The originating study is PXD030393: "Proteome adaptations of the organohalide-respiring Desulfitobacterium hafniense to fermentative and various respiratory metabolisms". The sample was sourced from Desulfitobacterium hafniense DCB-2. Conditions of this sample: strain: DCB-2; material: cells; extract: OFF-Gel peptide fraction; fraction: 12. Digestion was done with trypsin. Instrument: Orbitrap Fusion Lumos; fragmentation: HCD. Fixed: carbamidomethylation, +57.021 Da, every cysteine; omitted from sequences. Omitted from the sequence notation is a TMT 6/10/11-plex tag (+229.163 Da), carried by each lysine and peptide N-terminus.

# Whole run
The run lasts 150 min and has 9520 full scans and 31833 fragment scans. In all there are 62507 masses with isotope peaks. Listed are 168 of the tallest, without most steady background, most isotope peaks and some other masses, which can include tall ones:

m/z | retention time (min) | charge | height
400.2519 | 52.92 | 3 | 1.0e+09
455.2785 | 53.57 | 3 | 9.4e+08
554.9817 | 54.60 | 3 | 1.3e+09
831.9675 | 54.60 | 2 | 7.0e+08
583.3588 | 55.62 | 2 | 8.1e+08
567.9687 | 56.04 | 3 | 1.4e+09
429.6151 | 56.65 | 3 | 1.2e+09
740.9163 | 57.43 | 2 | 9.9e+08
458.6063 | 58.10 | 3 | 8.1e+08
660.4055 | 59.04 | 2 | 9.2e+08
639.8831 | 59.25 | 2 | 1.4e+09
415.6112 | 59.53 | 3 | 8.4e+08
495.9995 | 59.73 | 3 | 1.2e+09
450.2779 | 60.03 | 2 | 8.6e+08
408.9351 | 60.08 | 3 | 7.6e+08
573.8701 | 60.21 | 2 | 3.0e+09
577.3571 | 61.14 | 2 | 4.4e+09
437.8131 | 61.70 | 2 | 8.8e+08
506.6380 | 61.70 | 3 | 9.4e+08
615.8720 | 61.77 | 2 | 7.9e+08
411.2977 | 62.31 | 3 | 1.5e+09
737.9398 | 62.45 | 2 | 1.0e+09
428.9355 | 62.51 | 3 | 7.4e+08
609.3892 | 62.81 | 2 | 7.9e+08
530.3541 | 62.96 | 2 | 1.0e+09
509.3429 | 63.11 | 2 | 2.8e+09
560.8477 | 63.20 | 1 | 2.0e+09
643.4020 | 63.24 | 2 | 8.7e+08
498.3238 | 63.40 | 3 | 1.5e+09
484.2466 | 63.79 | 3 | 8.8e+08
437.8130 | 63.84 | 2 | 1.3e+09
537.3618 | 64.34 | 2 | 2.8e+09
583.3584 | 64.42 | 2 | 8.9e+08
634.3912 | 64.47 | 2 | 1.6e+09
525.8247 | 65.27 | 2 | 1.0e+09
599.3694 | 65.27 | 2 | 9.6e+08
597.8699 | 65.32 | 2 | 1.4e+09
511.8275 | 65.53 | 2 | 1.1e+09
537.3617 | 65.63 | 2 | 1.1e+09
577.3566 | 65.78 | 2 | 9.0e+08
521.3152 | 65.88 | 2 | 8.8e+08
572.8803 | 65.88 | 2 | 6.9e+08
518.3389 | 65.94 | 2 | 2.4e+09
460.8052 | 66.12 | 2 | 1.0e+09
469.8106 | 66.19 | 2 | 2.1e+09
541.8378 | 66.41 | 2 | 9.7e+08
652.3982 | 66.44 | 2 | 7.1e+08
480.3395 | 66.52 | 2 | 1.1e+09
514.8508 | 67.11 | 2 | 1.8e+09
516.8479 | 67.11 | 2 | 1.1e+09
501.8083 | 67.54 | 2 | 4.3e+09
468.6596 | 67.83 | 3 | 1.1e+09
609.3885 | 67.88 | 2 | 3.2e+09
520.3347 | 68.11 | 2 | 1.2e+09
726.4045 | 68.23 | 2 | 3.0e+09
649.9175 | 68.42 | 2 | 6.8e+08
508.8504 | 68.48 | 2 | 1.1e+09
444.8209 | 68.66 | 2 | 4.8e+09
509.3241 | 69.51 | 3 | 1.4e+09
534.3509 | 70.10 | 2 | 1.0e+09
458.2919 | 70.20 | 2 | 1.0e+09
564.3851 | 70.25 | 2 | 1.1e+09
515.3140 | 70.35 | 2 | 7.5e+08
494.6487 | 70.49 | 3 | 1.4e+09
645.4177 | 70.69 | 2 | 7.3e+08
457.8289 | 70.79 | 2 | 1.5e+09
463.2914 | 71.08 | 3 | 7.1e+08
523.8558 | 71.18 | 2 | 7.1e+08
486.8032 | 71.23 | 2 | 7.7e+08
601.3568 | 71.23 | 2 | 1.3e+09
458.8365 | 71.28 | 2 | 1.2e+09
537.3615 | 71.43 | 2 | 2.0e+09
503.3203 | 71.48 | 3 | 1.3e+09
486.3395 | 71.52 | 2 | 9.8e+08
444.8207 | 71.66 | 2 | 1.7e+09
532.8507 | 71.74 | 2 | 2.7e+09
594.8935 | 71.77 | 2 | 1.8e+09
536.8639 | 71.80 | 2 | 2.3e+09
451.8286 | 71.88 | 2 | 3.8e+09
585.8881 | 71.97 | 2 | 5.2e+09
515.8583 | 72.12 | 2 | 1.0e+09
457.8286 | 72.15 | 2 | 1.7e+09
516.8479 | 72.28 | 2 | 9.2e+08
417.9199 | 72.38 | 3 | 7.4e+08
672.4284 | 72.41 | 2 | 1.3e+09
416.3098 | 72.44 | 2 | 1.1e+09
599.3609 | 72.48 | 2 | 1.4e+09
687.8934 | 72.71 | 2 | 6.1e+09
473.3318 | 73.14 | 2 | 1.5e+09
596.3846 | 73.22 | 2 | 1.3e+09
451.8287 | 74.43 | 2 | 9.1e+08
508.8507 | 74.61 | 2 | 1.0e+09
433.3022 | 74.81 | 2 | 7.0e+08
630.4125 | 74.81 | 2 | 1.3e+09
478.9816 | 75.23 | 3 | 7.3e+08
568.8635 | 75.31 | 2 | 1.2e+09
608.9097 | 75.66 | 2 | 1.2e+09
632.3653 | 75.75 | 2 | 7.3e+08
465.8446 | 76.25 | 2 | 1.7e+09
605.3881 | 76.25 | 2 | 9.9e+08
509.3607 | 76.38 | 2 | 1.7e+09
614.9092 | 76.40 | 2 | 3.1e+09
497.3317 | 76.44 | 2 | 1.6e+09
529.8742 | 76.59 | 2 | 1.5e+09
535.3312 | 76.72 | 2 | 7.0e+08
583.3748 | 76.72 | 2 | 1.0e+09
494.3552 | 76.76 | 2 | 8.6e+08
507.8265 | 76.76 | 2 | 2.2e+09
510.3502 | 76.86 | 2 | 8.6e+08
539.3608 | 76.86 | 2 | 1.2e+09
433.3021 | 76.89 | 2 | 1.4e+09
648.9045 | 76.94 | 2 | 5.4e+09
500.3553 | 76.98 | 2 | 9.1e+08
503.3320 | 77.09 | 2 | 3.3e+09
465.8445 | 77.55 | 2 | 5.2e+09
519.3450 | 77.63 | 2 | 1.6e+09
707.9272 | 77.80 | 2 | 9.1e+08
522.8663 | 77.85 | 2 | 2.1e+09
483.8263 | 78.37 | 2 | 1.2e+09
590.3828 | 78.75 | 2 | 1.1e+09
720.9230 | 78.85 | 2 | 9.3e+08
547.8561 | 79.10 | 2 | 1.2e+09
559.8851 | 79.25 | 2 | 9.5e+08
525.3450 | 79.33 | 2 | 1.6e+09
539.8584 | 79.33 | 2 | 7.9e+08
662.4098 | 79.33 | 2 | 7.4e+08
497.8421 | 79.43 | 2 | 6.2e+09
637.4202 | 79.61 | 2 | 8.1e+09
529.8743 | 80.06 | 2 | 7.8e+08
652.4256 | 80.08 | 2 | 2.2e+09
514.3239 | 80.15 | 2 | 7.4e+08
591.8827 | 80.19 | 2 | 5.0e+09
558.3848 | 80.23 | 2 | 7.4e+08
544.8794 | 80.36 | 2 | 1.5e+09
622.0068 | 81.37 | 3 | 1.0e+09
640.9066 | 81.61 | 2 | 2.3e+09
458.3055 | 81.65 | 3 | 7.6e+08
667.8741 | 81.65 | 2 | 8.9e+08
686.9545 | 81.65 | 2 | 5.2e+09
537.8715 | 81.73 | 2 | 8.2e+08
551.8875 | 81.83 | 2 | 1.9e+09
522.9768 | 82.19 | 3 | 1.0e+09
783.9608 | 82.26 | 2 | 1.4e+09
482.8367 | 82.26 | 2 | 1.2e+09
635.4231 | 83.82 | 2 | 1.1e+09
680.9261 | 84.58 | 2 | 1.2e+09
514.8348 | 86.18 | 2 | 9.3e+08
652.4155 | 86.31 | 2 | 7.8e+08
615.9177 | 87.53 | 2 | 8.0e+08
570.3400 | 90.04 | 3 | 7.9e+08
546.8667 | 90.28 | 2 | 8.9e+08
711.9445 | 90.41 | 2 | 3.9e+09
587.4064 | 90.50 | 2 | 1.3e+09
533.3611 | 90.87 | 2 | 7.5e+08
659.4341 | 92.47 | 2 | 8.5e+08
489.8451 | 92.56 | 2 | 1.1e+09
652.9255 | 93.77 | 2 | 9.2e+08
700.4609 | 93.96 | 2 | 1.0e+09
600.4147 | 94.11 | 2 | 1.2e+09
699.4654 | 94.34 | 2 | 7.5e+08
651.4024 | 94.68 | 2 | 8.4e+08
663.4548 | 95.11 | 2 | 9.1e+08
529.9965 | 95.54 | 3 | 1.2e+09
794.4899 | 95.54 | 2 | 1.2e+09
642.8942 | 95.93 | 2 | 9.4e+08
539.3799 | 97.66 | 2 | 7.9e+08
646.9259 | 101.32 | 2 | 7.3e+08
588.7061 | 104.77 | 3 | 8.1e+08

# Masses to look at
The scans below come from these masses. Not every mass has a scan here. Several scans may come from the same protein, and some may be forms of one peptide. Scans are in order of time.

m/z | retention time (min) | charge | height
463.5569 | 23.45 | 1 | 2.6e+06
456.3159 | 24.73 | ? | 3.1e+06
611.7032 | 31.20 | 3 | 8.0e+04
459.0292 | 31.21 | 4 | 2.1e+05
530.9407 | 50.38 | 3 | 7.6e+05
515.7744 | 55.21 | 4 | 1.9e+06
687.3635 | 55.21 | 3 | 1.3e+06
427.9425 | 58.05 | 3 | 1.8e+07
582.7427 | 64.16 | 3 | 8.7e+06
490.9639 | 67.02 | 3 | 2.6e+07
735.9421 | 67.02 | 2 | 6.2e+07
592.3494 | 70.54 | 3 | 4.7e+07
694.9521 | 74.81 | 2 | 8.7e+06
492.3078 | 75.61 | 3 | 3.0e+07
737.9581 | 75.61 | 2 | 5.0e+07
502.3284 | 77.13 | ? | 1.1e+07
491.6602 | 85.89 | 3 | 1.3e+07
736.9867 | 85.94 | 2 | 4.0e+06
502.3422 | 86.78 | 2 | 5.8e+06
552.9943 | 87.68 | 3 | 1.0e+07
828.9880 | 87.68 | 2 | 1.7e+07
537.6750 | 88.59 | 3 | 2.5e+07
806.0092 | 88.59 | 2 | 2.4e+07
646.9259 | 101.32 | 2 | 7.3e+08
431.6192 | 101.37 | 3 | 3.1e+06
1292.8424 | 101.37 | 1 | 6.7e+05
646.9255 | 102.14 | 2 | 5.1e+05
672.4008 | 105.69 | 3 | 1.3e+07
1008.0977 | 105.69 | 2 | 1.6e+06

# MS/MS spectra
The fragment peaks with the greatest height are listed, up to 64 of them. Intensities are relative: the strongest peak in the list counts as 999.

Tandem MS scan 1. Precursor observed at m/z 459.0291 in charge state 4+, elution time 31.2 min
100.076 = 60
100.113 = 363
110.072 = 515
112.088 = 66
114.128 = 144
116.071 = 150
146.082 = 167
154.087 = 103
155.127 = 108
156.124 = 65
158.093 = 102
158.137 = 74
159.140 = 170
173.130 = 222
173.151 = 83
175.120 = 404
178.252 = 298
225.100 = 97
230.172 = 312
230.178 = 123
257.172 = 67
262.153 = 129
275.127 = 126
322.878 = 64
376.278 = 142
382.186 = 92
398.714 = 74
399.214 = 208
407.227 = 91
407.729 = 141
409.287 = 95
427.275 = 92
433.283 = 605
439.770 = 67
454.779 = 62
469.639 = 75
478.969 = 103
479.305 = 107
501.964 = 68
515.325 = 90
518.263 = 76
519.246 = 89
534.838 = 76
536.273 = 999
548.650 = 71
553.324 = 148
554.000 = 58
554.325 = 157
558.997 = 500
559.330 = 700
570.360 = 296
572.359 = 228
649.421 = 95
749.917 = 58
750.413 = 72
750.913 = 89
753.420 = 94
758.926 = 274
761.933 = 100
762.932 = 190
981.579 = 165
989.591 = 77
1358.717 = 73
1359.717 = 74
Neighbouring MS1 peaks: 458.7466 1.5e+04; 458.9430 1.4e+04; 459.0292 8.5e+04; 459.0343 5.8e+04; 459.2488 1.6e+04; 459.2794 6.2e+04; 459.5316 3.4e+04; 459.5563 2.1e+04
Match: THKKDHHSR
Estimated confidence: 95%
Ions assigned:
imm(H) 110.072
imm(R-NH3) 112.088
y1-NH3 158.093
y1 175.120
cleaved tag 230.172
y2 262.153
y3-NH3 382.186
y3 399.214
b5+++ 433.283
prec-NH3++++ 454.779
b6+++ 478.969
b6+++ iso1 479.305
y4-H2O 518.263
y4-NH3 519.246
y4 536.273
b5++ 649.421

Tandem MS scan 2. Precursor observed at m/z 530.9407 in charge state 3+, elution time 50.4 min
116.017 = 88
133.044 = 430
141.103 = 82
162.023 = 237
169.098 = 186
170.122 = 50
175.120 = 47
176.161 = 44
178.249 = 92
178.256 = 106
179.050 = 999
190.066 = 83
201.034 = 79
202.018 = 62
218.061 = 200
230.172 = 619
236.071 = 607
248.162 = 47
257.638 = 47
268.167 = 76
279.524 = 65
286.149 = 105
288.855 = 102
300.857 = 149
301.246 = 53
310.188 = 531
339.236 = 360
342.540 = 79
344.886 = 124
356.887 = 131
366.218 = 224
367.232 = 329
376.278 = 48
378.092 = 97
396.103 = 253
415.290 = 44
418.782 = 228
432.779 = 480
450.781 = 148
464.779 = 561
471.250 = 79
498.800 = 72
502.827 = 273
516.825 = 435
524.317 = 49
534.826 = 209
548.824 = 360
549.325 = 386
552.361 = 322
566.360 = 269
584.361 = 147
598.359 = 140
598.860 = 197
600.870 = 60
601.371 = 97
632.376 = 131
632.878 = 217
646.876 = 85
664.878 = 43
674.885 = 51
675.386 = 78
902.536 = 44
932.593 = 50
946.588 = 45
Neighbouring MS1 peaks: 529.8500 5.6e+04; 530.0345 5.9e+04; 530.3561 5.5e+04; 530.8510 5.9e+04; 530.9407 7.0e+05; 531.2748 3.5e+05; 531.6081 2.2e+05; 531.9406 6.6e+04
Match: HM(ox)GKPAVCGC
Estimated confidence: 99%
Ions assigned:
imm(C(cam)) 133.044
y1 179.050
y2-H2O 218.061
cleaved tag 230.172
y2 236.071
b2++ 257.638
int(PAV) 268.167
b3++ 286.149
a1 339.236
b1 367.232
y3-H2O 378.092
y3 396.103
b4++ 464.779
b6++ 548.824
b6++ iso1 549.325
b7++ 598.359
b7++ iso1 598.860

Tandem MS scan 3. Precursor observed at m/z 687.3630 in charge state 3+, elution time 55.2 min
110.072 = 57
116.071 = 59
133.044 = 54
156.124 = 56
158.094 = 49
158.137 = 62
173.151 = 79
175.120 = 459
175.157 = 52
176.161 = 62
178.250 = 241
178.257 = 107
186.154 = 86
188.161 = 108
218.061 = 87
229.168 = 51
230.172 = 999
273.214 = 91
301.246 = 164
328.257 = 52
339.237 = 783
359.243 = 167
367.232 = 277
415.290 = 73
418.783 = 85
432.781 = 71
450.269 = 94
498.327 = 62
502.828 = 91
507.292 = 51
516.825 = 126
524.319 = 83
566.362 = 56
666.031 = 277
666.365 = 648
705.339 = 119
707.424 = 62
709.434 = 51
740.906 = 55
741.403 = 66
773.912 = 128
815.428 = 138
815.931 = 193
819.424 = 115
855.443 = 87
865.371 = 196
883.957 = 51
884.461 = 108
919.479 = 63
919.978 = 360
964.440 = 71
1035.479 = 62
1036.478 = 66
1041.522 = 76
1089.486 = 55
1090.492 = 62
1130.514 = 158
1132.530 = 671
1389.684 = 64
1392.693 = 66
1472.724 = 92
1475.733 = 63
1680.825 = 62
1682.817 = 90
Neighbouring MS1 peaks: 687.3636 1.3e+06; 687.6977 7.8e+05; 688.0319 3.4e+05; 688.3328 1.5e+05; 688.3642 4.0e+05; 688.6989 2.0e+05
Against scan 2, this peptide measures about 469.27 Da heavier. Recurring here: scan 2's b1. Shifted by that mass: scan 2's y2 to 705.339 (y6 here), y3 to 865.371 (y7 here).
Match: HM(ox)GKPAVCGCEALR
Estimated confidence: 99%
Ions assigned:
imm(H) 110.072
imm(C(cam)) 133.044
y1-NH3 158.094
y1 175.120
cleaved tag 230.172
a1 339.237
y3 359.243
b1 367.232
b2-CH4SO 450.269
b3-CH4SO 507.292
prec-CH4SO+++ 666.031
prec-CH4SO+++ iso1 666.365
y6 705.339
y12++ 773.912
y7 865.371
y8 964.440
y9 1035.479
y9 iso1 1036.478
y10 1132.530

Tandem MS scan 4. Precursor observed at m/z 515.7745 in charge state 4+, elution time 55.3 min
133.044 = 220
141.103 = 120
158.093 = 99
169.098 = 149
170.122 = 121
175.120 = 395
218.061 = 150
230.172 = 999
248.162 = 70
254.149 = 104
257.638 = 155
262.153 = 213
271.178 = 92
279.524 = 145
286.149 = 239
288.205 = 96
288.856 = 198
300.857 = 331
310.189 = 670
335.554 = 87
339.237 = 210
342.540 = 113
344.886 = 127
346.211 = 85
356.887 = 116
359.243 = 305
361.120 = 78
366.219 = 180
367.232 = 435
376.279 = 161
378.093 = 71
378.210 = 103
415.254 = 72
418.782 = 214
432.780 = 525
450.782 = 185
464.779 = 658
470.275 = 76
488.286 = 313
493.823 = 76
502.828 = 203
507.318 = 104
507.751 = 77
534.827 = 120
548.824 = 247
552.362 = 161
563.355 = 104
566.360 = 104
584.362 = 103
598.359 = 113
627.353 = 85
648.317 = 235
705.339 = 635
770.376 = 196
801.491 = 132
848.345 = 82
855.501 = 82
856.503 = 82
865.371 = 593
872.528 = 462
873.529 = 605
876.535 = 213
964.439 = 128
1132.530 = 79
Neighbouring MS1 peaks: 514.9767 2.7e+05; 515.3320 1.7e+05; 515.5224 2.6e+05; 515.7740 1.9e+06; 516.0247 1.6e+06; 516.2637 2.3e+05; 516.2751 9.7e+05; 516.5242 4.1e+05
The same neutral mass as scan 3, at another charge and at about the same time. The peaks in common include scan 3's b1, y1, y3, y6, y7, y8 and y10.
Match: HM(ox)GKPAVCGCEALR
Estimated confidence: 99%
Ions assigned:
imm(C(cam)) 133.044
int(PA-CO) 141.103
y1-NH3 158.093
int(PA) 169.098
y1 175.120
int(CG) 218.061
cleaved tag 230.172
b2++ 257.638
y2-NH3 271.178
b3++ 286.149
y2 288.205
b4+++ 310.189
a1 339.237
b5+++ 342.540
y3 359.243
int(CEA) 361.120
b6+++ 366.219
b1 367.232
int(CGC) 378.093
b4++ 464.779
y4-H2O 470.275
y4 488.286
b6++ 548.824
b7++ 598.359
y5 648.317
y6 705.339
y7-NH3 848.345
y7 865.371
y8 964.439
y10 1132.530

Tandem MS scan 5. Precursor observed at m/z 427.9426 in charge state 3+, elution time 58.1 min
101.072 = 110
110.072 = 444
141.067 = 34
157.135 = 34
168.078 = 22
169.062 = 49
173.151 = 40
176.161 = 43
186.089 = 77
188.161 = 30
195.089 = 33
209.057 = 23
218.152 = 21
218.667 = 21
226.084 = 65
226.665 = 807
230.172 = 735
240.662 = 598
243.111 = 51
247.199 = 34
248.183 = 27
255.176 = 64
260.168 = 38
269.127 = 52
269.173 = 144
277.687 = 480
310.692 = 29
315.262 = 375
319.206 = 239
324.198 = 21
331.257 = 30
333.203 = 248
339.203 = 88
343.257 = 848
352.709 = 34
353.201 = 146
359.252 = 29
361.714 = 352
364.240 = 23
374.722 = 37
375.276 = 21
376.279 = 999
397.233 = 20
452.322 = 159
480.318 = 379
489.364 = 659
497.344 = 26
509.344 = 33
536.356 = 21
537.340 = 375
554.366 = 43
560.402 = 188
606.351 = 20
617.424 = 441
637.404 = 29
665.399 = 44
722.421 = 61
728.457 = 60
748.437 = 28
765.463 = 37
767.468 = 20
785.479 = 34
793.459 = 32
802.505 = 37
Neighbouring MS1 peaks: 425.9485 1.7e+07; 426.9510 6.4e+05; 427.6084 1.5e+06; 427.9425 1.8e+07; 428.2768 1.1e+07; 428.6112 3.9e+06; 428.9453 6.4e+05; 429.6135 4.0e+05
Match: LHGQGALK
Estimated confidence: 99%
Ions assigned:
imm(Q) 101.072
imm(H) 110.072
int(GQ) 186.089
int(HG) 195.089
cleaved tag 230.172
b2++ 240.662
int(GQG) 243.111
b3-H2O++ 260.168
b3++ 269.173
a1 315.262
b4-H2O++ 324.198
b4++ 333.203
b1 343.257
b5-H2O++ 352.709
b5-NH3++ 353.201
y1-NH3 359.252
b5++ 361.714
y1 376.279
b6++ 397.233
a2 452.322
b2 480.318
y2 489.364
a3 509.344
b3 537.340
y3 560.402
y4 617.424
a4 637.404
b4 665.399
b5 722.421
y5-NH3 728.457
a6 765.463
y6-NH3 785.479
b6 793.459
y6 802.505

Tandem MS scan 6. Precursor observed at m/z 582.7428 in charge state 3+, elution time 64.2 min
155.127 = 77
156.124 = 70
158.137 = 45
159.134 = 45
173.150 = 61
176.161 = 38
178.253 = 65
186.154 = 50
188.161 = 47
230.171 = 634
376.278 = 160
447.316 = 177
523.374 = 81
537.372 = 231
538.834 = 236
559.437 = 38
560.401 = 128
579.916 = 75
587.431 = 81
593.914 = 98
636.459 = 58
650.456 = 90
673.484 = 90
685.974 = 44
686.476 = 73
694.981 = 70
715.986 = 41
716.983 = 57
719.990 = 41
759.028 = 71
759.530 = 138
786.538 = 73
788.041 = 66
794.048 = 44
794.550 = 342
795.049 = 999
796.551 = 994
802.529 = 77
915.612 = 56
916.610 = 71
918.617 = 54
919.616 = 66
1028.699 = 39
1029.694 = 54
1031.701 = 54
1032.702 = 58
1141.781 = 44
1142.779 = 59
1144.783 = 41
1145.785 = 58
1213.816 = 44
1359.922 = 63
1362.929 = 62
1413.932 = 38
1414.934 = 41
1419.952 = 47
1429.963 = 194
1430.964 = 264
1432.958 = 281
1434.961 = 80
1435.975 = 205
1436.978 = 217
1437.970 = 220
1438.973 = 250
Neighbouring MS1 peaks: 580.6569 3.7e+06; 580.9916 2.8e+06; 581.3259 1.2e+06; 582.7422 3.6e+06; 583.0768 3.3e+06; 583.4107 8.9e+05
Match: KKEIIAK
Estimated confidence: 90%
Ions assigned:
cleaved tag 230.171
y1 376.278
y2 447.316
b3++ 537.372
a1 559.437
y3 560.401
b1 587.431
b4++ 593.914
b5++ 650.456
y4 673.484
b6++ 685.974
b6++ iso1 686.476
y5 802.529
y6-H2O 1141.781
y6-H2O iso1 1142.779

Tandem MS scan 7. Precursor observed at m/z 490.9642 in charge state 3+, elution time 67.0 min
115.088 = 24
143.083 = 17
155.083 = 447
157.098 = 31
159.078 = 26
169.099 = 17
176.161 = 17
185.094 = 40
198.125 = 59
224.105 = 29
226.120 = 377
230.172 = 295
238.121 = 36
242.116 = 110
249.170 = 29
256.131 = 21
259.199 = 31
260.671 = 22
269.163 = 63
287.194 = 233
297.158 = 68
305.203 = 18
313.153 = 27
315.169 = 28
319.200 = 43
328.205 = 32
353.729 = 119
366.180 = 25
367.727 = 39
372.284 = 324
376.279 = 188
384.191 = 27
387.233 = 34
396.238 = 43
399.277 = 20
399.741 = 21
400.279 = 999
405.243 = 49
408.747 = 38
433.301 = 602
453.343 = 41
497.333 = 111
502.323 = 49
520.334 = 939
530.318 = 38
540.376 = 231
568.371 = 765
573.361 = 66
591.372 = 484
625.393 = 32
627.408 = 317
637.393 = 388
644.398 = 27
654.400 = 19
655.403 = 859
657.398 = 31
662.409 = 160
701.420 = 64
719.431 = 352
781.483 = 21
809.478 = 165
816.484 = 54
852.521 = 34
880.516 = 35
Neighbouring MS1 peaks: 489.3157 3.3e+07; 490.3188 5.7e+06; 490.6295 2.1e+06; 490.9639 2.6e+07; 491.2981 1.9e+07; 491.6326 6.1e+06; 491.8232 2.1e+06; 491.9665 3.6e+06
Match: GLPASPGAASGK
Estimated confidence: 99%
Ions assigned:
int(AA-CO) 115.088
int(AA) 143.083
int(PG) 155.083
int(SP-CO) 157.098
int(AS) 159.078
int(PA) 169.099
int(SP) 185.094
int(SPG-H2O) 224.105
int(PGA) 226.120
cleaved tag 230.172
int(PAS-H2O) 238.121
int(SPG) 242.116
int(PAS) 256.131
a1 259.199
y3++ 260.671
b1 287.194
int(PGAA) 297.158
int(ASPG) 313.153
a2 372.284
y1 376.279
int(PGAAS) 384.191
y7-H2O++ 399.741
b2 400.279
y7++ 408.747
y2 433.301
b3 497.333
y3-H2O 502.323
y3 520.334
a4 540.376
b4 568.371
y4-H2O 573.361
y4 591.372
a5 627.408
b5-H2O 637.393
y5-H2O 644.398
b5 655.403
y5 662.409
y6-H2O 701.420
y6 719.431
a7 781.483
b7 809.478
y7 816.484
a8 852.521
b8 880.516

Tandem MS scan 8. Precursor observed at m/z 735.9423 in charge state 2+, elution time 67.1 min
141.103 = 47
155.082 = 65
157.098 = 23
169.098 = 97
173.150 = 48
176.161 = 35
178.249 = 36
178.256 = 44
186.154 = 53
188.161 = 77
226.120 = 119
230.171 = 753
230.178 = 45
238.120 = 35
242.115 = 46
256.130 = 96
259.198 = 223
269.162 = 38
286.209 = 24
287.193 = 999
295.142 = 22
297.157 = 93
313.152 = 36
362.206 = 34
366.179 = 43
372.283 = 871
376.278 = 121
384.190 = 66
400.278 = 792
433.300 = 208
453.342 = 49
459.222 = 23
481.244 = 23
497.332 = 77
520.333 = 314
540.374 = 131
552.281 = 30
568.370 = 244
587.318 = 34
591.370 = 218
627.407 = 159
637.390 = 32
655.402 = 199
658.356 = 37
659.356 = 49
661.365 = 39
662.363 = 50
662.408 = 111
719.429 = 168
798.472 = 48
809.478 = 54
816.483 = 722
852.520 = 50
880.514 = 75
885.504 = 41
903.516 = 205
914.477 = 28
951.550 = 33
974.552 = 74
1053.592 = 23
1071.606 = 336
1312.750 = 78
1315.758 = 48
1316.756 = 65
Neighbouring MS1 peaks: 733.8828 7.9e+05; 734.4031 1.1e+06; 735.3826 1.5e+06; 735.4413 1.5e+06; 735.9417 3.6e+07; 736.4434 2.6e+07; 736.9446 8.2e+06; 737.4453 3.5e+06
Same neutral mass as scan 7, at another charge and at about the same time. Shared peaks include scan 7's b8, y1, y2, y3, y4, y5, y6 and y7.
Match: GLPASPGAASGK
Estimated confidence: 99%
Ions assigned:
int(PA-CO) 141.103
int(PG) 155.082
int(PA) 169.098
int(PGA) 226.120
cleaved tag 230.171
int(PAS-H2O) 238.120
int(SPG) 242.115
int(PAS) 256.130
a1 259.198
b1 287.193
int(PGAA) 297.157
int(ASPG) 313.152
a2 372.283
y1 376.278
int(PGAAS) 384.190
b2 400.278
y2 433.300
int(PASPGA) 481.244
b3 497.332
y3 520.333
a4 540.374
b4 568.370
y4 591.370
a5 627.407
b5-H2O 637.390
b5 655.402
y5 662.408
y6 719.429
y7-H2O 798.472
b7 809.478
y7 816.483
a8 852.520
b8 880.514
y8-H2O 885.504
y8 903.516
b9 951.550
y9 974.552
y10-H2O 1053.592
y10 1071.606

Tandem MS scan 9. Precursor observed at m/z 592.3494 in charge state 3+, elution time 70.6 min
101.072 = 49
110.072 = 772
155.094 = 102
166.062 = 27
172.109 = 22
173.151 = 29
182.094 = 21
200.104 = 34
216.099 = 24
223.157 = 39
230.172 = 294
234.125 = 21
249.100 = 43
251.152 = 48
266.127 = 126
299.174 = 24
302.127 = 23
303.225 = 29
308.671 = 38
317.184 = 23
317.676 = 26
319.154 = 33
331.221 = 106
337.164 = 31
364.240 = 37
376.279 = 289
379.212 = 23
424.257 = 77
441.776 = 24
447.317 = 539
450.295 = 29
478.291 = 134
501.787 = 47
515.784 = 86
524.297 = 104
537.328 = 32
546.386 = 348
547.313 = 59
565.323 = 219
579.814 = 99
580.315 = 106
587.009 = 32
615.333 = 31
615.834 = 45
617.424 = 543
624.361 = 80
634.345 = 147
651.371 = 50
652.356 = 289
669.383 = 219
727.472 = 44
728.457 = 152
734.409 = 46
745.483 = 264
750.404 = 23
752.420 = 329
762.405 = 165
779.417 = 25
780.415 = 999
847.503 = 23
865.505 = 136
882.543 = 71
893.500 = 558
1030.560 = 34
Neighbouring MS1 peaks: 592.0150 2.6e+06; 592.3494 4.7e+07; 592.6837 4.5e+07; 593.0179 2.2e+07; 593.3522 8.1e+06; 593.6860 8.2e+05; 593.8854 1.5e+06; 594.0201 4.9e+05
Match: TFSSQLHQAVAK
Estimated confidence: 99%
Ions assigned:
imm(Q) 101.072
imm(H) 110.072
int(QA-CO) 172.109
int(QA) 200.104
int(SQ) 216.099
int(LH-CO) 223.157
cleaved tag 230.172
int(LH) 251.152
int(HQ) 266.127
int(QAV) 299.174
a1 303.225
b1 331.221
int(HQA) 337.164
y1 376.279
int(QLH) 379.212
y6++ 441.776
y2 447.317
a2 450.295
b2 478.291
b7++ 515.784
a3 537.328
y3 546.386
b3-H2O 547.313
b3 565.323
b8++ 579.814
b8++ iso1 580.315
b9++ 615.333
b9++ iso1 615.834
y4 617.424
a4 624.361
b4-H2O 634.345
b4 652.356
y5-NH3 728.457
y5 745.483
a5 752.420
b5-H2O 762.405
b5 780.415
a6 865.505
y6 882.543
b6 893.500
b7 1030.560

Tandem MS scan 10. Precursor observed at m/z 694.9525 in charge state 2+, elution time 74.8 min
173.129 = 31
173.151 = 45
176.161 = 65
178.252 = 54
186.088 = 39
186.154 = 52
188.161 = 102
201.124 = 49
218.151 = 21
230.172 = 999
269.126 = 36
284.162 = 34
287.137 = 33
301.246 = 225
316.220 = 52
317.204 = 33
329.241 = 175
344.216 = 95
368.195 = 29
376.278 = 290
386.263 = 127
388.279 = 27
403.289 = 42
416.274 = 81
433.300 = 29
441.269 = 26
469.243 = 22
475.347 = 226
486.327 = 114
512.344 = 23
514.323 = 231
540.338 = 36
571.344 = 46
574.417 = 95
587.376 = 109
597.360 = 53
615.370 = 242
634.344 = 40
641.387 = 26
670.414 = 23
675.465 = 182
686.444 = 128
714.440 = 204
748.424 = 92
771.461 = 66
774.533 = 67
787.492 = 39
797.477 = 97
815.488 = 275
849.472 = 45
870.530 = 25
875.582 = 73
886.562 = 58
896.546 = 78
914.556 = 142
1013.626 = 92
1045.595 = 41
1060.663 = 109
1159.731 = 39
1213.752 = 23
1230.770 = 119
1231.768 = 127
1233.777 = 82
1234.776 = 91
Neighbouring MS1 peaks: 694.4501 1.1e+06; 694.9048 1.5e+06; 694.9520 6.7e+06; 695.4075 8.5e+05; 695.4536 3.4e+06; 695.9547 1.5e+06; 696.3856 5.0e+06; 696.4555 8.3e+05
Match: VGQTVTVVK
Estimated confidence: 99%
Ions assigned:
int(TV-CO) 173.129
int(GQ) 186.088
int(TV) 201.124
cleaved tag 230.172
int(GQT-H2O) 269.126
int(GQT) 287.137
a1 301.246
b1 329.241
y1 376.278
b2 386.263
y2 475.347
a3 486.327
b3 514.323
y3 574.417
a4 587.376
b4-H2O 597.360
b4 615.370
y4 675.465
prec-NH3++ 686.444
b5 714.440
y5 774.533
a6 787.492
b6-H2O 797.477
b6 815.488
y6 875.582
a7 886.562
b7-H2O 896.546
b7 914.556
b8 1013.626
y8 1060.663

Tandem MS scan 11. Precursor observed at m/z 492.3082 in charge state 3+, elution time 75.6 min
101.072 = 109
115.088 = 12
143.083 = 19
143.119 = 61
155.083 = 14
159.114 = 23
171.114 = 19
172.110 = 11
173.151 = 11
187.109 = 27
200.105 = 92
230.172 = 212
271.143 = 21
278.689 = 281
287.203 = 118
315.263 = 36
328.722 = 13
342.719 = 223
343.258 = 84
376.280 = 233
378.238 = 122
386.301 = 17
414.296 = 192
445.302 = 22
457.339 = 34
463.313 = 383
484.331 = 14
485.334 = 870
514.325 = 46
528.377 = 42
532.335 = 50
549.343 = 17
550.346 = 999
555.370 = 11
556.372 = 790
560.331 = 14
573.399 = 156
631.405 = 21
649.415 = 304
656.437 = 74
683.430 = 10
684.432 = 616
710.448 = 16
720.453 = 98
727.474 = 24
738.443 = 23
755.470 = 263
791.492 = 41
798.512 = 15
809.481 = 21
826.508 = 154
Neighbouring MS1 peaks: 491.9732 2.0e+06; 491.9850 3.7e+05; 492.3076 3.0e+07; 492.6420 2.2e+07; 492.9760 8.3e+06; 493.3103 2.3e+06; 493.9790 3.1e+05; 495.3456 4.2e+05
Match: LAAAQAAVSSK
Estimated confidence: 99%
Ions assigned:
imm(Q) 101.072
int(AA-CO) 115.088
int(AA) 143.083
int(AV-CO) 143.119
int(VS-CO) 159.114
int(AV) 171.114
int(AQ-CO) 172.110
int(VS) 187.109
int(AQ) 200.105
cleaved tag 230.172
int(AAQ) 271.143
a1 315.263
b1 343.258
y1 376.280
a2 386.301
b2 414.296
y2-H2O 445.302
a3 457.339
y2 463.313
b3 485.334
a4 528.377
y3-H2O 532.335
y3 550.346
b4 556.372
y4-H2O 631.405
y4 649.415
a5 656.437
b5 684.432
y5 720.453
a6 727.474
b6-NH3 738.443
b6 755.470
y6 791.492
a7 798.512
b7-NH3 809.481
b7 826.508

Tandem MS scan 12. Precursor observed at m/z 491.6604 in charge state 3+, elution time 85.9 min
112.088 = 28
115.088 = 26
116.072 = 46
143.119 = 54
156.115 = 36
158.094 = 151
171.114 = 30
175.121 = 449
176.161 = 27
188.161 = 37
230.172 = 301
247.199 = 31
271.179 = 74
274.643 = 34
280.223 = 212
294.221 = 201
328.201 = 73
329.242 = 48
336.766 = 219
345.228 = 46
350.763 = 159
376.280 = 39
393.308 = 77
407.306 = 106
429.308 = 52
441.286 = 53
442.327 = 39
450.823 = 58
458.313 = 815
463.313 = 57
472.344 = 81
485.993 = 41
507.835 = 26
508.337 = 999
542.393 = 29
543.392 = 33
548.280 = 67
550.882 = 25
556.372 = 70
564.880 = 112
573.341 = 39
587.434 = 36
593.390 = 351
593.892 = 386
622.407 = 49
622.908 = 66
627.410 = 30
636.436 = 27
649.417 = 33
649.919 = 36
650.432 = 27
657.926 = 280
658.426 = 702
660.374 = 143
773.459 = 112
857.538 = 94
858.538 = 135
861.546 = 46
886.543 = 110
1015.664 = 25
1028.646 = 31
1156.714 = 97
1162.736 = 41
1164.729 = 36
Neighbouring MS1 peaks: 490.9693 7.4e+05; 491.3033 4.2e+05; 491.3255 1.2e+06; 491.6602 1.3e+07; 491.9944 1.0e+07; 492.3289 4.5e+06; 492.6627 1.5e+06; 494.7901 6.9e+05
Match: KIISDLGLR
Estimated confidence: 99%
Ions assigned:
imm(R-NH3) 112.088
int(LG-CO) 143.119
y1-NH3 158.094
int(LG) 171.114
y1 175.121
cleaved tag 230.172
y2-NH3 271.179
b1++ 294.221
y3-NH3 328.201
y3 345.228
b2++ 350.763
b3++ 407.306
y4-NH3 441.286
b4++ 450.823
y4 458.313
b5++ 508.337
b6++ 564.880
y5 573.341
b1 587.434
b7++ 593.390
b7++ iso1 593.892
y6 660.374
y7 773.459
y8 886.543
b5 1015.664

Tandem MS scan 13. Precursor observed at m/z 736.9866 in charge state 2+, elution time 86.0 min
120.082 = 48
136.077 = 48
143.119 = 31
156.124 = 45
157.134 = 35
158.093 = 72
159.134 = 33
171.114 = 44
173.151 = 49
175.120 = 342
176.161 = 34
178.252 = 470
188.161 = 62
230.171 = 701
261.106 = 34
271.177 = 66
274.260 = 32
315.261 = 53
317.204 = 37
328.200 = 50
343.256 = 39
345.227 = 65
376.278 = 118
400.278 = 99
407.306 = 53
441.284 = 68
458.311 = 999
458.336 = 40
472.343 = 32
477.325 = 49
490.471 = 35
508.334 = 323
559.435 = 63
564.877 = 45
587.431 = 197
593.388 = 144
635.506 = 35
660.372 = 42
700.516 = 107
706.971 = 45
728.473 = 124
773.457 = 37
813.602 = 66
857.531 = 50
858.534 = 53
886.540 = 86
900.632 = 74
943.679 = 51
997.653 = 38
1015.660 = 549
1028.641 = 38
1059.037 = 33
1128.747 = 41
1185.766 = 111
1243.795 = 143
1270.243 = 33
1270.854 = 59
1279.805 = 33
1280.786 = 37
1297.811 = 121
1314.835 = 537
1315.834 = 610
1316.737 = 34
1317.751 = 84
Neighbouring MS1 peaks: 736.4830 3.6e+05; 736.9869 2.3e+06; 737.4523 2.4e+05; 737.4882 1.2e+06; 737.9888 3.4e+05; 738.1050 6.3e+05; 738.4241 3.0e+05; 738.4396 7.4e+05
The same neutral mass as scan 12, at another charge and at about the same time. Recurring here: that scan's b6++, b7++, y1, y3, y4, y6, y7 and y8.
Match: KIISDLGLR
Estimated confidence: 99%
Ions assigned:
int(LG-CO) 143.119
y1-NH3 158.093
int(LG) 171.114
y1 175.120
cleaved tag 230.171
y2-NH3 271.177
y3-NH3 328.200
y3 345.227
y4-NH3 441.284
y4 458.311
b5++ 508.334
a1 559.435
b6++ 564.877
b1 587.431
b7++ 593.388
y6 660.372
b2 700.516
prec-NH3++ 728.473
y7 773.457
b3 813.602
y8 886.540
b4 900.632
b5-H2O 997.653
b5 1015.660
b6 1128.747
b7 1185.766

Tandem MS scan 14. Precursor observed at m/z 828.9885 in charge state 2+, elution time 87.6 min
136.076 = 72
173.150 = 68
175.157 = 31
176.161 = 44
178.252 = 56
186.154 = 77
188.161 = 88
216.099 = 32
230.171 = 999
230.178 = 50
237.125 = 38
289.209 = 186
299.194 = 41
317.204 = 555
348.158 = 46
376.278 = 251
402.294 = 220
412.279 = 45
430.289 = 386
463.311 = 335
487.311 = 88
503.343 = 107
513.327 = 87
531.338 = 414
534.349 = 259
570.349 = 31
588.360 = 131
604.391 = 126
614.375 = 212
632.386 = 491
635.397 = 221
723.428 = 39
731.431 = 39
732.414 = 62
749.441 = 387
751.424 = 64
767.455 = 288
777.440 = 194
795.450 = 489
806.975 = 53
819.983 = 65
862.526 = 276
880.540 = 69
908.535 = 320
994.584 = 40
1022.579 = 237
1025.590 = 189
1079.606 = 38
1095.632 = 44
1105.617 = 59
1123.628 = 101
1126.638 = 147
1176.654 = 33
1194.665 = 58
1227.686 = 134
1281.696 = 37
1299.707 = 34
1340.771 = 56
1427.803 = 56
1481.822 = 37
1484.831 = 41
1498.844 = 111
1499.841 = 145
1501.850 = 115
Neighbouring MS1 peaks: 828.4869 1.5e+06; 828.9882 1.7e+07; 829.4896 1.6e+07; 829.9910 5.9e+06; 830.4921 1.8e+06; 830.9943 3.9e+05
Match: SLTTYLNTASK
Estimated confidence: 99%
Ions assigned:
imm(Y) 136.076
int(NT) 216.099
cleaved tag 230.171
a1 289.209
b1 317.204
y1 376.278
a2 402.294
b2-H2O 412.279
b2 430.289
y2 463.311
a3 503.343
b3-H2O 513.327
b3 531.338
y3 534.349
a4 604.391
b4-H2O 614.375
b4 632.386
y4 635.397
y5-H2O 731.431
y5-NH3 732.414
y5 749.441
a5 767.455
b5-H2O 777.440
b5 795.450
prec-H2O++ 819.983
y6 862.526
a6 880.540
b6 908.535
a7 994.584
b7 1022.579
y7 1025.590
a8 1095.632
b8-H2O 1105.617
b8 1123.628
y8 1126.638
b9-H2O 1176.654
b9 1194.665
y9 1227.686
b10 1281.696
y10 1340.771

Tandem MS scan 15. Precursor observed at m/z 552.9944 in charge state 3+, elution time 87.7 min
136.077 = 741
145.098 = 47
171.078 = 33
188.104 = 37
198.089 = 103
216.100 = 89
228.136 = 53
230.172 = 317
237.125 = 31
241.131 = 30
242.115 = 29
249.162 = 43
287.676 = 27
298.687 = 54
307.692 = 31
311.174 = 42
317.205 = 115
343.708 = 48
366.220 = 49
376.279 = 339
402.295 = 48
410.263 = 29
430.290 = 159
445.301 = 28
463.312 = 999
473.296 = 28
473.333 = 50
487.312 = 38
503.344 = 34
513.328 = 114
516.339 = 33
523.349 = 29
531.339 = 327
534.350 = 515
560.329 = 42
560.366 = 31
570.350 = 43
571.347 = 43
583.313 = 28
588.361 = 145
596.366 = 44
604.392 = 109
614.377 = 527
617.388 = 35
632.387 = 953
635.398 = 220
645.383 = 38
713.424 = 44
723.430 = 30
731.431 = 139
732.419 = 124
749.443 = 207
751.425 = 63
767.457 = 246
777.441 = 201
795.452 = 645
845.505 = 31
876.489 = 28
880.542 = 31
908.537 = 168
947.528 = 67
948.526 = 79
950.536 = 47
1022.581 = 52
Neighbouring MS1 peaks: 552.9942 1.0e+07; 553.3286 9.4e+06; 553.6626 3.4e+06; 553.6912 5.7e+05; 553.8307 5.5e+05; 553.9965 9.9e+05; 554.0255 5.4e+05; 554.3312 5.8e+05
Same neutral mass as scan 14, in a different charge state and at about the same time. Recurring here: that scan's b5, b6, b7, y1, y2, y3, y4 and y5.
Match: SLTTYLNTASK
Estimated confidence: 99%
Ions assigned:
imm(Y) 136.077
int(NT-CO) 188.104
int(NT-H2O) 198.089
int(NT) 216.100
int(LN) 228.136
cleaved tag 230.172
b1 317.205
y5-H2O++ 366.220
y1 376.279
a2 402.295
b2 430.290
y2-H2O 445.301
y2 463.312
a3 503.344
b3-H2O 513.328
y3-H2O 516.339
b3 531.339
y3 534.350
a4 604.392
b4-H2O 614.377
y4-H2O 617.388
b4 632.387
y4 635.398
y5-H2O 731.431
y5-NH3 732.419
y5 749.443
a5 767.457
b5-H2O 777.441
b5 795.452
y6-NH3 845.505
a6 880.542
b6 908.537
b7 1022.581

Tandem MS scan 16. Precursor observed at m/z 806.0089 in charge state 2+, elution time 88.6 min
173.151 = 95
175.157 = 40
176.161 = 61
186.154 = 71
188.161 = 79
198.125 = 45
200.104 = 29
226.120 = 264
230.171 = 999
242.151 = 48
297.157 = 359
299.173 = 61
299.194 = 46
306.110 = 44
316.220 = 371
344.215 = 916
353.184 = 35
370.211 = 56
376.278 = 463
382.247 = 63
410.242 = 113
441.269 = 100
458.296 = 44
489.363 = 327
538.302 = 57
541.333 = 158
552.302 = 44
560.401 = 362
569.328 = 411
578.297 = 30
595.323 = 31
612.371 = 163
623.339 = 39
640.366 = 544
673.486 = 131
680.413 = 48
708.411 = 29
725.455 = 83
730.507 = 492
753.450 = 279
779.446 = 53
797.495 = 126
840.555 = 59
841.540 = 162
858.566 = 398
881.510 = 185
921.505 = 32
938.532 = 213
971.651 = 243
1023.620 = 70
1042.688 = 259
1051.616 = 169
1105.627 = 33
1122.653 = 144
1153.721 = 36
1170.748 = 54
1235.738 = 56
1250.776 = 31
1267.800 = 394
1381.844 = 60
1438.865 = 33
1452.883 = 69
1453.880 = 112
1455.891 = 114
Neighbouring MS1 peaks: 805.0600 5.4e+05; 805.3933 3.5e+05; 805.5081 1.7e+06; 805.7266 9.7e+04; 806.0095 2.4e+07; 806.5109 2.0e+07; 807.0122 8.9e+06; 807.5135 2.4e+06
Match: NPQAIQGLALK
Estimated confidence: 99%
Ions assigned:
int(PQ-CO) 198.125
int(QA) 200.104
int(PQ) 226.120
cleaved tag 230.171
int(IQ) 242.151
int(PQA) 297.157
int(IQG) 299.173
a1 316.220
b1 344.215
int(AIQG) 370.211
y1 376.278
int(PQAI) 410.242
b2 441.269
y2 489.363
int(PQAIQ) 538.302
a3 541.333
b3-NH3 552.302
y3 560.401
b3 569.328
int(PQAIQG) 595.323
a4 612.371
b4-NH3 623.339
b4 640.366
y4 673.486
a5 725.455
y5 730.507
b5 753.450
prec-NH3++ 797.495
y6-NH3 841.540
y6 858.566
b6 881.510
b7-NH3 921.505
b7 938.532
y7 971.651
a8 1023.620
y8 1042.688
b8 1051.616
b9-NH3 1105.627
b9 1122.653
y9-NH3 1153.721
y9 1170.748
b10 1235.738
y10-NH3 1250.776
y10 1267.800

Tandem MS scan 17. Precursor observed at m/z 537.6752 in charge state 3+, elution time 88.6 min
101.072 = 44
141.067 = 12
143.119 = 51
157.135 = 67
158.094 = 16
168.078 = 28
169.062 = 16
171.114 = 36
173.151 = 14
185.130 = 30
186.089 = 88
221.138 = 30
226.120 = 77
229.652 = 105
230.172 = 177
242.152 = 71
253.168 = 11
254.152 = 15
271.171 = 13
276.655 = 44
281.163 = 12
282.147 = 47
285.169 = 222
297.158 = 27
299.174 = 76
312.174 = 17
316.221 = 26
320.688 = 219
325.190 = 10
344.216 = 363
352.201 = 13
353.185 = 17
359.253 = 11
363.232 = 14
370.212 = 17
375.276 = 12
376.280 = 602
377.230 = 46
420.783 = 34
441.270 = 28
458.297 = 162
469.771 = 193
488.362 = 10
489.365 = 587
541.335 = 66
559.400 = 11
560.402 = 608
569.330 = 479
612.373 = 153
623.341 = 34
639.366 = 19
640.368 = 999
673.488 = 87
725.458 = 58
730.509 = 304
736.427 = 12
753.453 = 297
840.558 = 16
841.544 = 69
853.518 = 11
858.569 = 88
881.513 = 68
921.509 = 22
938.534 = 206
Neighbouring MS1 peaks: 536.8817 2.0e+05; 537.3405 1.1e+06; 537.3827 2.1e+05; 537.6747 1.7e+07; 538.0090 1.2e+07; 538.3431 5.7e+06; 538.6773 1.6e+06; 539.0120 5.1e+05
Same neutral mass as scan 16, in a different charge state and at about the same time. Shared peaks include scan 16's b6, b7, y1, y2, y3, y4, y5 and y6.
Match: NPQAIQGLALK
Estimated confidence: 99%
Ions assigned:
imm(Q) 101.072
int(GL-CO) 143.119
int(AI-CO) 157.135
int(QG-CO) 158.094
int(GL) 171.114
int(AI) 185.130
int(QG) 186.089
int(PQ) 226.120
cleaved tag 230.172
int(IQ) 242.152
int(PQA) 297.158
int(IQG) 299.174
a1 316.221
b1 344.216
y1-NH3 359.253
int(AIQG) 370.212
y1 376.280
b2 441.270
y2 489.365
a3 541.335
y3 560.402
b3 569.330
a4 612.373
b4-NH3 623.341
b4 640.368
y4 673.488
a5 725.458
y5 730.509
b5-NH3 736.427
b5 753.453
y6-NH3 841.544
a6 853.518
y6 858.569
b6 881.513
b7-NH3 921.509
b7 938.534

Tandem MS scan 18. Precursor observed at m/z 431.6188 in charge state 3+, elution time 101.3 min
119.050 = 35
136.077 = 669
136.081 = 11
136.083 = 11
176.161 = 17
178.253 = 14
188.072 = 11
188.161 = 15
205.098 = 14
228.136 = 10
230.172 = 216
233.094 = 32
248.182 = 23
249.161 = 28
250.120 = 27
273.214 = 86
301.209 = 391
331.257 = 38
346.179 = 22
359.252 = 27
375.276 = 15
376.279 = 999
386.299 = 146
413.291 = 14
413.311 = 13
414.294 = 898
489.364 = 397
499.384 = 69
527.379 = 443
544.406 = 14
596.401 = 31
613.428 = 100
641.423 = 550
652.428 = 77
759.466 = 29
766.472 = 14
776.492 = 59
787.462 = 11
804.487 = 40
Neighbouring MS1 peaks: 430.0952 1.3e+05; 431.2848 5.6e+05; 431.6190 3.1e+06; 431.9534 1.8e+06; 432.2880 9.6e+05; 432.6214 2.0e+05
Match: ALLNYLK
Estimated confidence: 99%
Ions assigned:
imm(Y) 136.077
int(LN) 228.136
cleaved tag 230.172
a1 273.214
b1 301.209
y1-NH3 359.252
y1 376.279
a2 386.299
b2 414.294
y2 489.364
a3 499.384
b3 527.379
a4 613.428
b4 641.423
y3 652.428
y4 766.472
a5 776.492
b5-NH3 787.462
b5 804.487

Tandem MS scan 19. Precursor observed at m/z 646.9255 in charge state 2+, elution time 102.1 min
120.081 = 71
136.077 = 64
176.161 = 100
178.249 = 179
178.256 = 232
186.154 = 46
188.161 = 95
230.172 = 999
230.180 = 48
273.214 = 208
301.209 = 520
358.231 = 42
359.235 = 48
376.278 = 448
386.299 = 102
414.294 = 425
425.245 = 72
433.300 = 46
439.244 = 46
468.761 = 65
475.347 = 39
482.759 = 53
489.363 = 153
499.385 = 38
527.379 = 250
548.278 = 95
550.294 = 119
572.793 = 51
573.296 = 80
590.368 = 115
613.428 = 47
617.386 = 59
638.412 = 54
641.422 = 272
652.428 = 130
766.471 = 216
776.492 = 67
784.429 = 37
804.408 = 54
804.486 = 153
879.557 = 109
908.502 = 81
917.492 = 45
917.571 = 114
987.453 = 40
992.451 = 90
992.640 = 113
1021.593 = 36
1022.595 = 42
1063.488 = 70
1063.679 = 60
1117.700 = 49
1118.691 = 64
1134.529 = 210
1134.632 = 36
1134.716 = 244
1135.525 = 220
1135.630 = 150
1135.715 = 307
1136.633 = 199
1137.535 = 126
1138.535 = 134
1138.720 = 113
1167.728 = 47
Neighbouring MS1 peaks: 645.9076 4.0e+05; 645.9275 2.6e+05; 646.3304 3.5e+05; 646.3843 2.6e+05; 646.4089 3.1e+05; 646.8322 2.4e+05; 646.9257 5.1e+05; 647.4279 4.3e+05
Same neutral mass as scan 18, at another charge. Shared peaks include that scan's b2, b3, b4, b5, y1, y2, y3 and y4.
Match: ALLNYLK
Estimated confidence: 99%
Ions assigned:
imm(Y) 136.077
cleaved tag 230.172
a1 273.214
b1 301.209
y1 376.278
a2 386.299
b2 414.294
y2 489.363
a3 499.385
b3 527.379
a4 613.428
prec-NH3++ 638.412
b4 641.422
y3 652.428
y4 766.471
a5 776.492
b5 804.486
y5 879.557
b6 917.571
y6 992.640

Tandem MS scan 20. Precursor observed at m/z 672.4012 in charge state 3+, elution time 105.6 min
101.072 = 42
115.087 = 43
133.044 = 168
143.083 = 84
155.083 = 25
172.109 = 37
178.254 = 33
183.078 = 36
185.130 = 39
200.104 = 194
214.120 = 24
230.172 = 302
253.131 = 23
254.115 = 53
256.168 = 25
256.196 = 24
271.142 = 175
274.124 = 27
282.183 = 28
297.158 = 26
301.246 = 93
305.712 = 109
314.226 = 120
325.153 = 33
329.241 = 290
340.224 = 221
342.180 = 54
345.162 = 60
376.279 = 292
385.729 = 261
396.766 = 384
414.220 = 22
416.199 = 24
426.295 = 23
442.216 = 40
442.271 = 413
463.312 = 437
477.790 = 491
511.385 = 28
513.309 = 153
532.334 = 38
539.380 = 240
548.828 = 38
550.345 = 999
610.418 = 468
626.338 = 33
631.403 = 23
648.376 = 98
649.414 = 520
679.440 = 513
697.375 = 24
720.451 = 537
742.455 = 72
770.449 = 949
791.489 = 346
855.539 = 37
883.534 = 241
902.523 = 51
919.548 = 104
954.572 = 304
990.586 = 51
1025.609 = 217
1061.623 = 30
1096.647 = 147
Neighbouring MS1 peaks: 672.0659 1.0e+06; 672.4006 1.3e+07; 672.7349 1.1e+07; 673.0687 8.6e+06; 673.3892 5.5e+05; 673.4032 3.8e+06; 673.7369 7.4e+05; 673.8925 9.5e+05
Compared with scan 11, the neutral mass is about 540.28 Da heavier. Shared peaks include that scan's y1, y2, y3, y4, y5 and y6. Moved by the same mass: that scan's b1 to 883.534 (b6 here), b2 to 954.572 (b7 here), b3 to 1025.609 (b8 here), b4 to 1096.647 (b9 here).
Match: VPIACLAAAQAAVSSK
Estimated confidence: 99%
Ions assigned:
imm(Q) 101.072
int(AA-CO) 115.087
imm(C(cam)) 133.044
int(AA) 143.083
int(AQ-CO) 172.109
int(IA) 185.130
int(AQ) 200.104
int(AAA) 214.120
cleaved tag 230.172
int(LAA) 256.168
int(AAQ) 271.142
int(CL) 274.124
int(PIA) 282.183
a1 301.246
b1 329.241
int(AAAQ) 342.180
int(IAC) 345.162
y1 376.279
int(ACLA) 416.199
b2 426.295
int(PIAC) 442.216
y2 463.312
a3 511.385
y3-H2O 532.334
b3 539.380
y3 550.345
b4 610.418
int(PIACLA) 626.338
y4-H2O 631.403
y4 649.414
y5 720.451
a5 742.455
b5 770.449
y6 791.489
a6 855.539
b6 883.534
y7-NH3 902.523
y7 919.548
b7 954.572
y8 990.586
b8 1025.609
y9 1061.623
b9 1096.647

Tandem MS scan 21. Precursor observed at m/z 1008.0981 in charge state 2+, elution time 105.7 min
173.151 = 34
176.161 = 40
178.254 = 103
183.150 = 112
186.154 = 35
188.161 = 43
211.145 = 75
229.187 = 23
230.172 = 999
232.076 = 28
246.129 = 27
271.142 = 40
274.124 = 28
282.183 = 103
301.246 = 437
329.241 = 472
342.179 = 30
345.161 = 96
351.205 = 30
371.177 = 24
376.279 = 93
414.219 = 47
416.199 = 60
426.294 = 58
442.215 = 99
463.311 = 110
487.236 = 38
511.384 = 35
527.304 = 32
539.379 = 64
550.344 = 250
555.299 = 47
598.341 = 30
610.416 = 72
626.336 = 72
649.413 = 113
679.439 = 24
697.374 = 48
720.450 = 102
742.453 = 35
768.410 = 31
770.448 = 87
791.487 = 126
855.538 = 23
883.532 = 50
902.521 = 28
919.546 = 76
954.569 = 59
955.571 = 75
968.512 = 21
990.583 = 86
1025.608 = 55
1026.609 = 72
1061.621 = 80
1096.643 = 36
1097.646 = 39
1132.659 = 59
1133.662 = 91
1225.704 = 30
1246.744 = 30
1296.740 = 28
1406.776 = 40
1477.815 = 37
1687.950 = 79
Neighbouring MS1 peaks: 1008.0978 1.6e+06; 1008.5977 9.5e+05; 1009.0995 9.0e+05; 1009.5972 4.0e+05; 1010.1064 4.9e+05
The same neutral mass as scan 20, at another charge and at about the same time. Recurring here: scan 20's y2, y3, y4, y5, y6, y7, y8 and y9.
Match: VPIACLAAAQAAVSSK
Estimated confidence: 99%
Ions assigned:
int(PI-CO) 183.150
int(PI) 211.145
cleaved tag 230.172
int(AC) 232.076
int(CL-CO) 246.129
int(AAQ) 271.142
int(CL) 274.124
int(PIA) 282.183
a1 301.246
b1 329.241
int(AAAQ) 342.179
int(IAC) 345.161
y1 376.279
int(ACLA) 416.199
b2 426.294
int(PIAC) 442.215
y2 463.311
a3 511.384
b3 539.379
y3 550.344
int(PIACL) 555.299
b4 610.416
int(PIACLA) 626.336
y4 649.413
y5 720.450
a5 742.453
b5 770.448
y6 791.487
a6 855.538
b6 883.532
y7-NH3 902.521
y7 919.546
b7 954.569
y8 990.583
b8 1025.608
y9 1061.621
b9 1096.643
b9 iso1 1097.646
y10 1132.659

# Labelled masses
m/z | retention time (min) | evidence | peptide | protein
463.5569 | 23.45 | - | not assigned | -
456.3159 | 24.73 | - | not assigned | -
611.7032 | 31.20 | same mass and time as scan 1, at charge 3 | THKKDHHSR | rpsO
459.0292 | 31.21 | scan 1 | THKKDHHSR | rpsO
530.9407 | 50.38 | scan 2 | HM(ox)GKPAVCGC | Pyruvate, phosphate dikinase (B8FUI7)
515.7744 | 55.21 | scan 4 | HM(ox)GKPAVCGCEALR | Pyruvate, phosphate dikinase (B8FUI7)
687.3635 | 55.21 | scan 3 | HM(ox)GKPAVCGCEALR | Pyruvate, phosphate dikinase (B8FUI7)
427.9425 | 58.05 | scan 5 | LHGQGALK | FeoA family protein (B8FQ17)
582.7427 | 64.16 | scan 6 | KKEIIAK | rpsO
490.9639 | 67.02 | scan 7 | GLPASPGAASGK | Pyruvate, phosphate dikinase (B8FUI7)
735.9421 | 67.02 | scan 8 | GLPASPGAASGK | Pyruvate, phosphate dikinase (B8FUI7)
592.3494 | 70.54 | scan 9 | TFSSQLHQAVAK | Hydantoinase/oxoprolinase (B8FWE8)
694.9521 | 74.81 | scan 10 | VGQTVTVVK | FeoA family protein (B8FQ17)
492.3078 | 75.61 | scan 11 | LAAAQAAVSSK | Pyruvate, phosphate dikinase (B8FUI7)
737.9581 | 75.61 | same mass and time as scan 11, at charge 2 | LAAAQAAVSSK | Pyruvate, phosphate dikinase (B8FUI7)
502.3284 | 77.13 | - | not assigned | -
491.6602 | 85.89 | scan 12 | KIISDLGLR | rpsO
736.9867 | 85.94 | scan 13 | KIISDLGLR | rpsO
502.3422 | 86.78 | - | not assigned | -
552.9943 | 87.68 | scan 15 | SLTTYLNTASK | Hydantoinase/oxoprolinase (B8FWE8)
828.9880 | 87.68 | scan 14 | SLTTYLNTASK | Hydantoinase/oxoprolinase (B8FWE8)
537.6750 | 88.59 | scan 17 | NPQAIQGLALK | Hydantoinase/oxoprolinase (B8FWE8)
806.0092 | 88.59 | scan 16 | NPQAIQGLALK | Hydantoinase/oxoprolinase (B8FWE8)
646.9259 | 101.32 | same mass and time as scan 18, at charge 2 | ALLNYLK | rpsO
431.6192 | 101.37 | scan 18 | ALLNYLK | rpsO
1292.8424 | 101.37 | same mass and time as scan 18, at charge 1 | ALLNYLK | rpsO
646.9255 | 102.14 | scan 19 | ALLNYLK | rpsO
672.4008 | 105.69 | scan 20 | VPIACLAAAQAAVSSK | Pyruvate, phosphate dikinase (B8FUI7)
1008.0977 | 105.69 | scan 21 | VPIACLAAAQAAVSSK | Pyruvate, phosphate dikinase (B8FUI7)

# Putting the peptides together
- Scans 1, 6, 12, 13, 18 and 19: 4 peptides of Small ribosomal subunit protein uS15 (rpsO, Q24UJ1). These scans cover residues 7-13, 44-52, 64-70 and 79-87 of its 88 residues.
- Scans 2, 3, 4, 7, 8, 11, 20 and 21: 5 peptides of Pyruvate, phosphate dikinase (Dhaf_4251, B8FUI7). These scans cover residues 393-404, 460-473 and 865-880 of its 882 residues.
- Scans 5 and 10: 2 peptides of FeoA family protein (Dhaf_3460, B8FQ17). These scans cover residues 9-25 of its 73 residues.
- Scans 9, 14, 15, 16 and 17: 3 peptides of Hydantoinase/oxoprolinase (Dhaf_2734, B8FWE8). These scans cover residues 180-190, 195-206 and 369-379 of its 559 residues.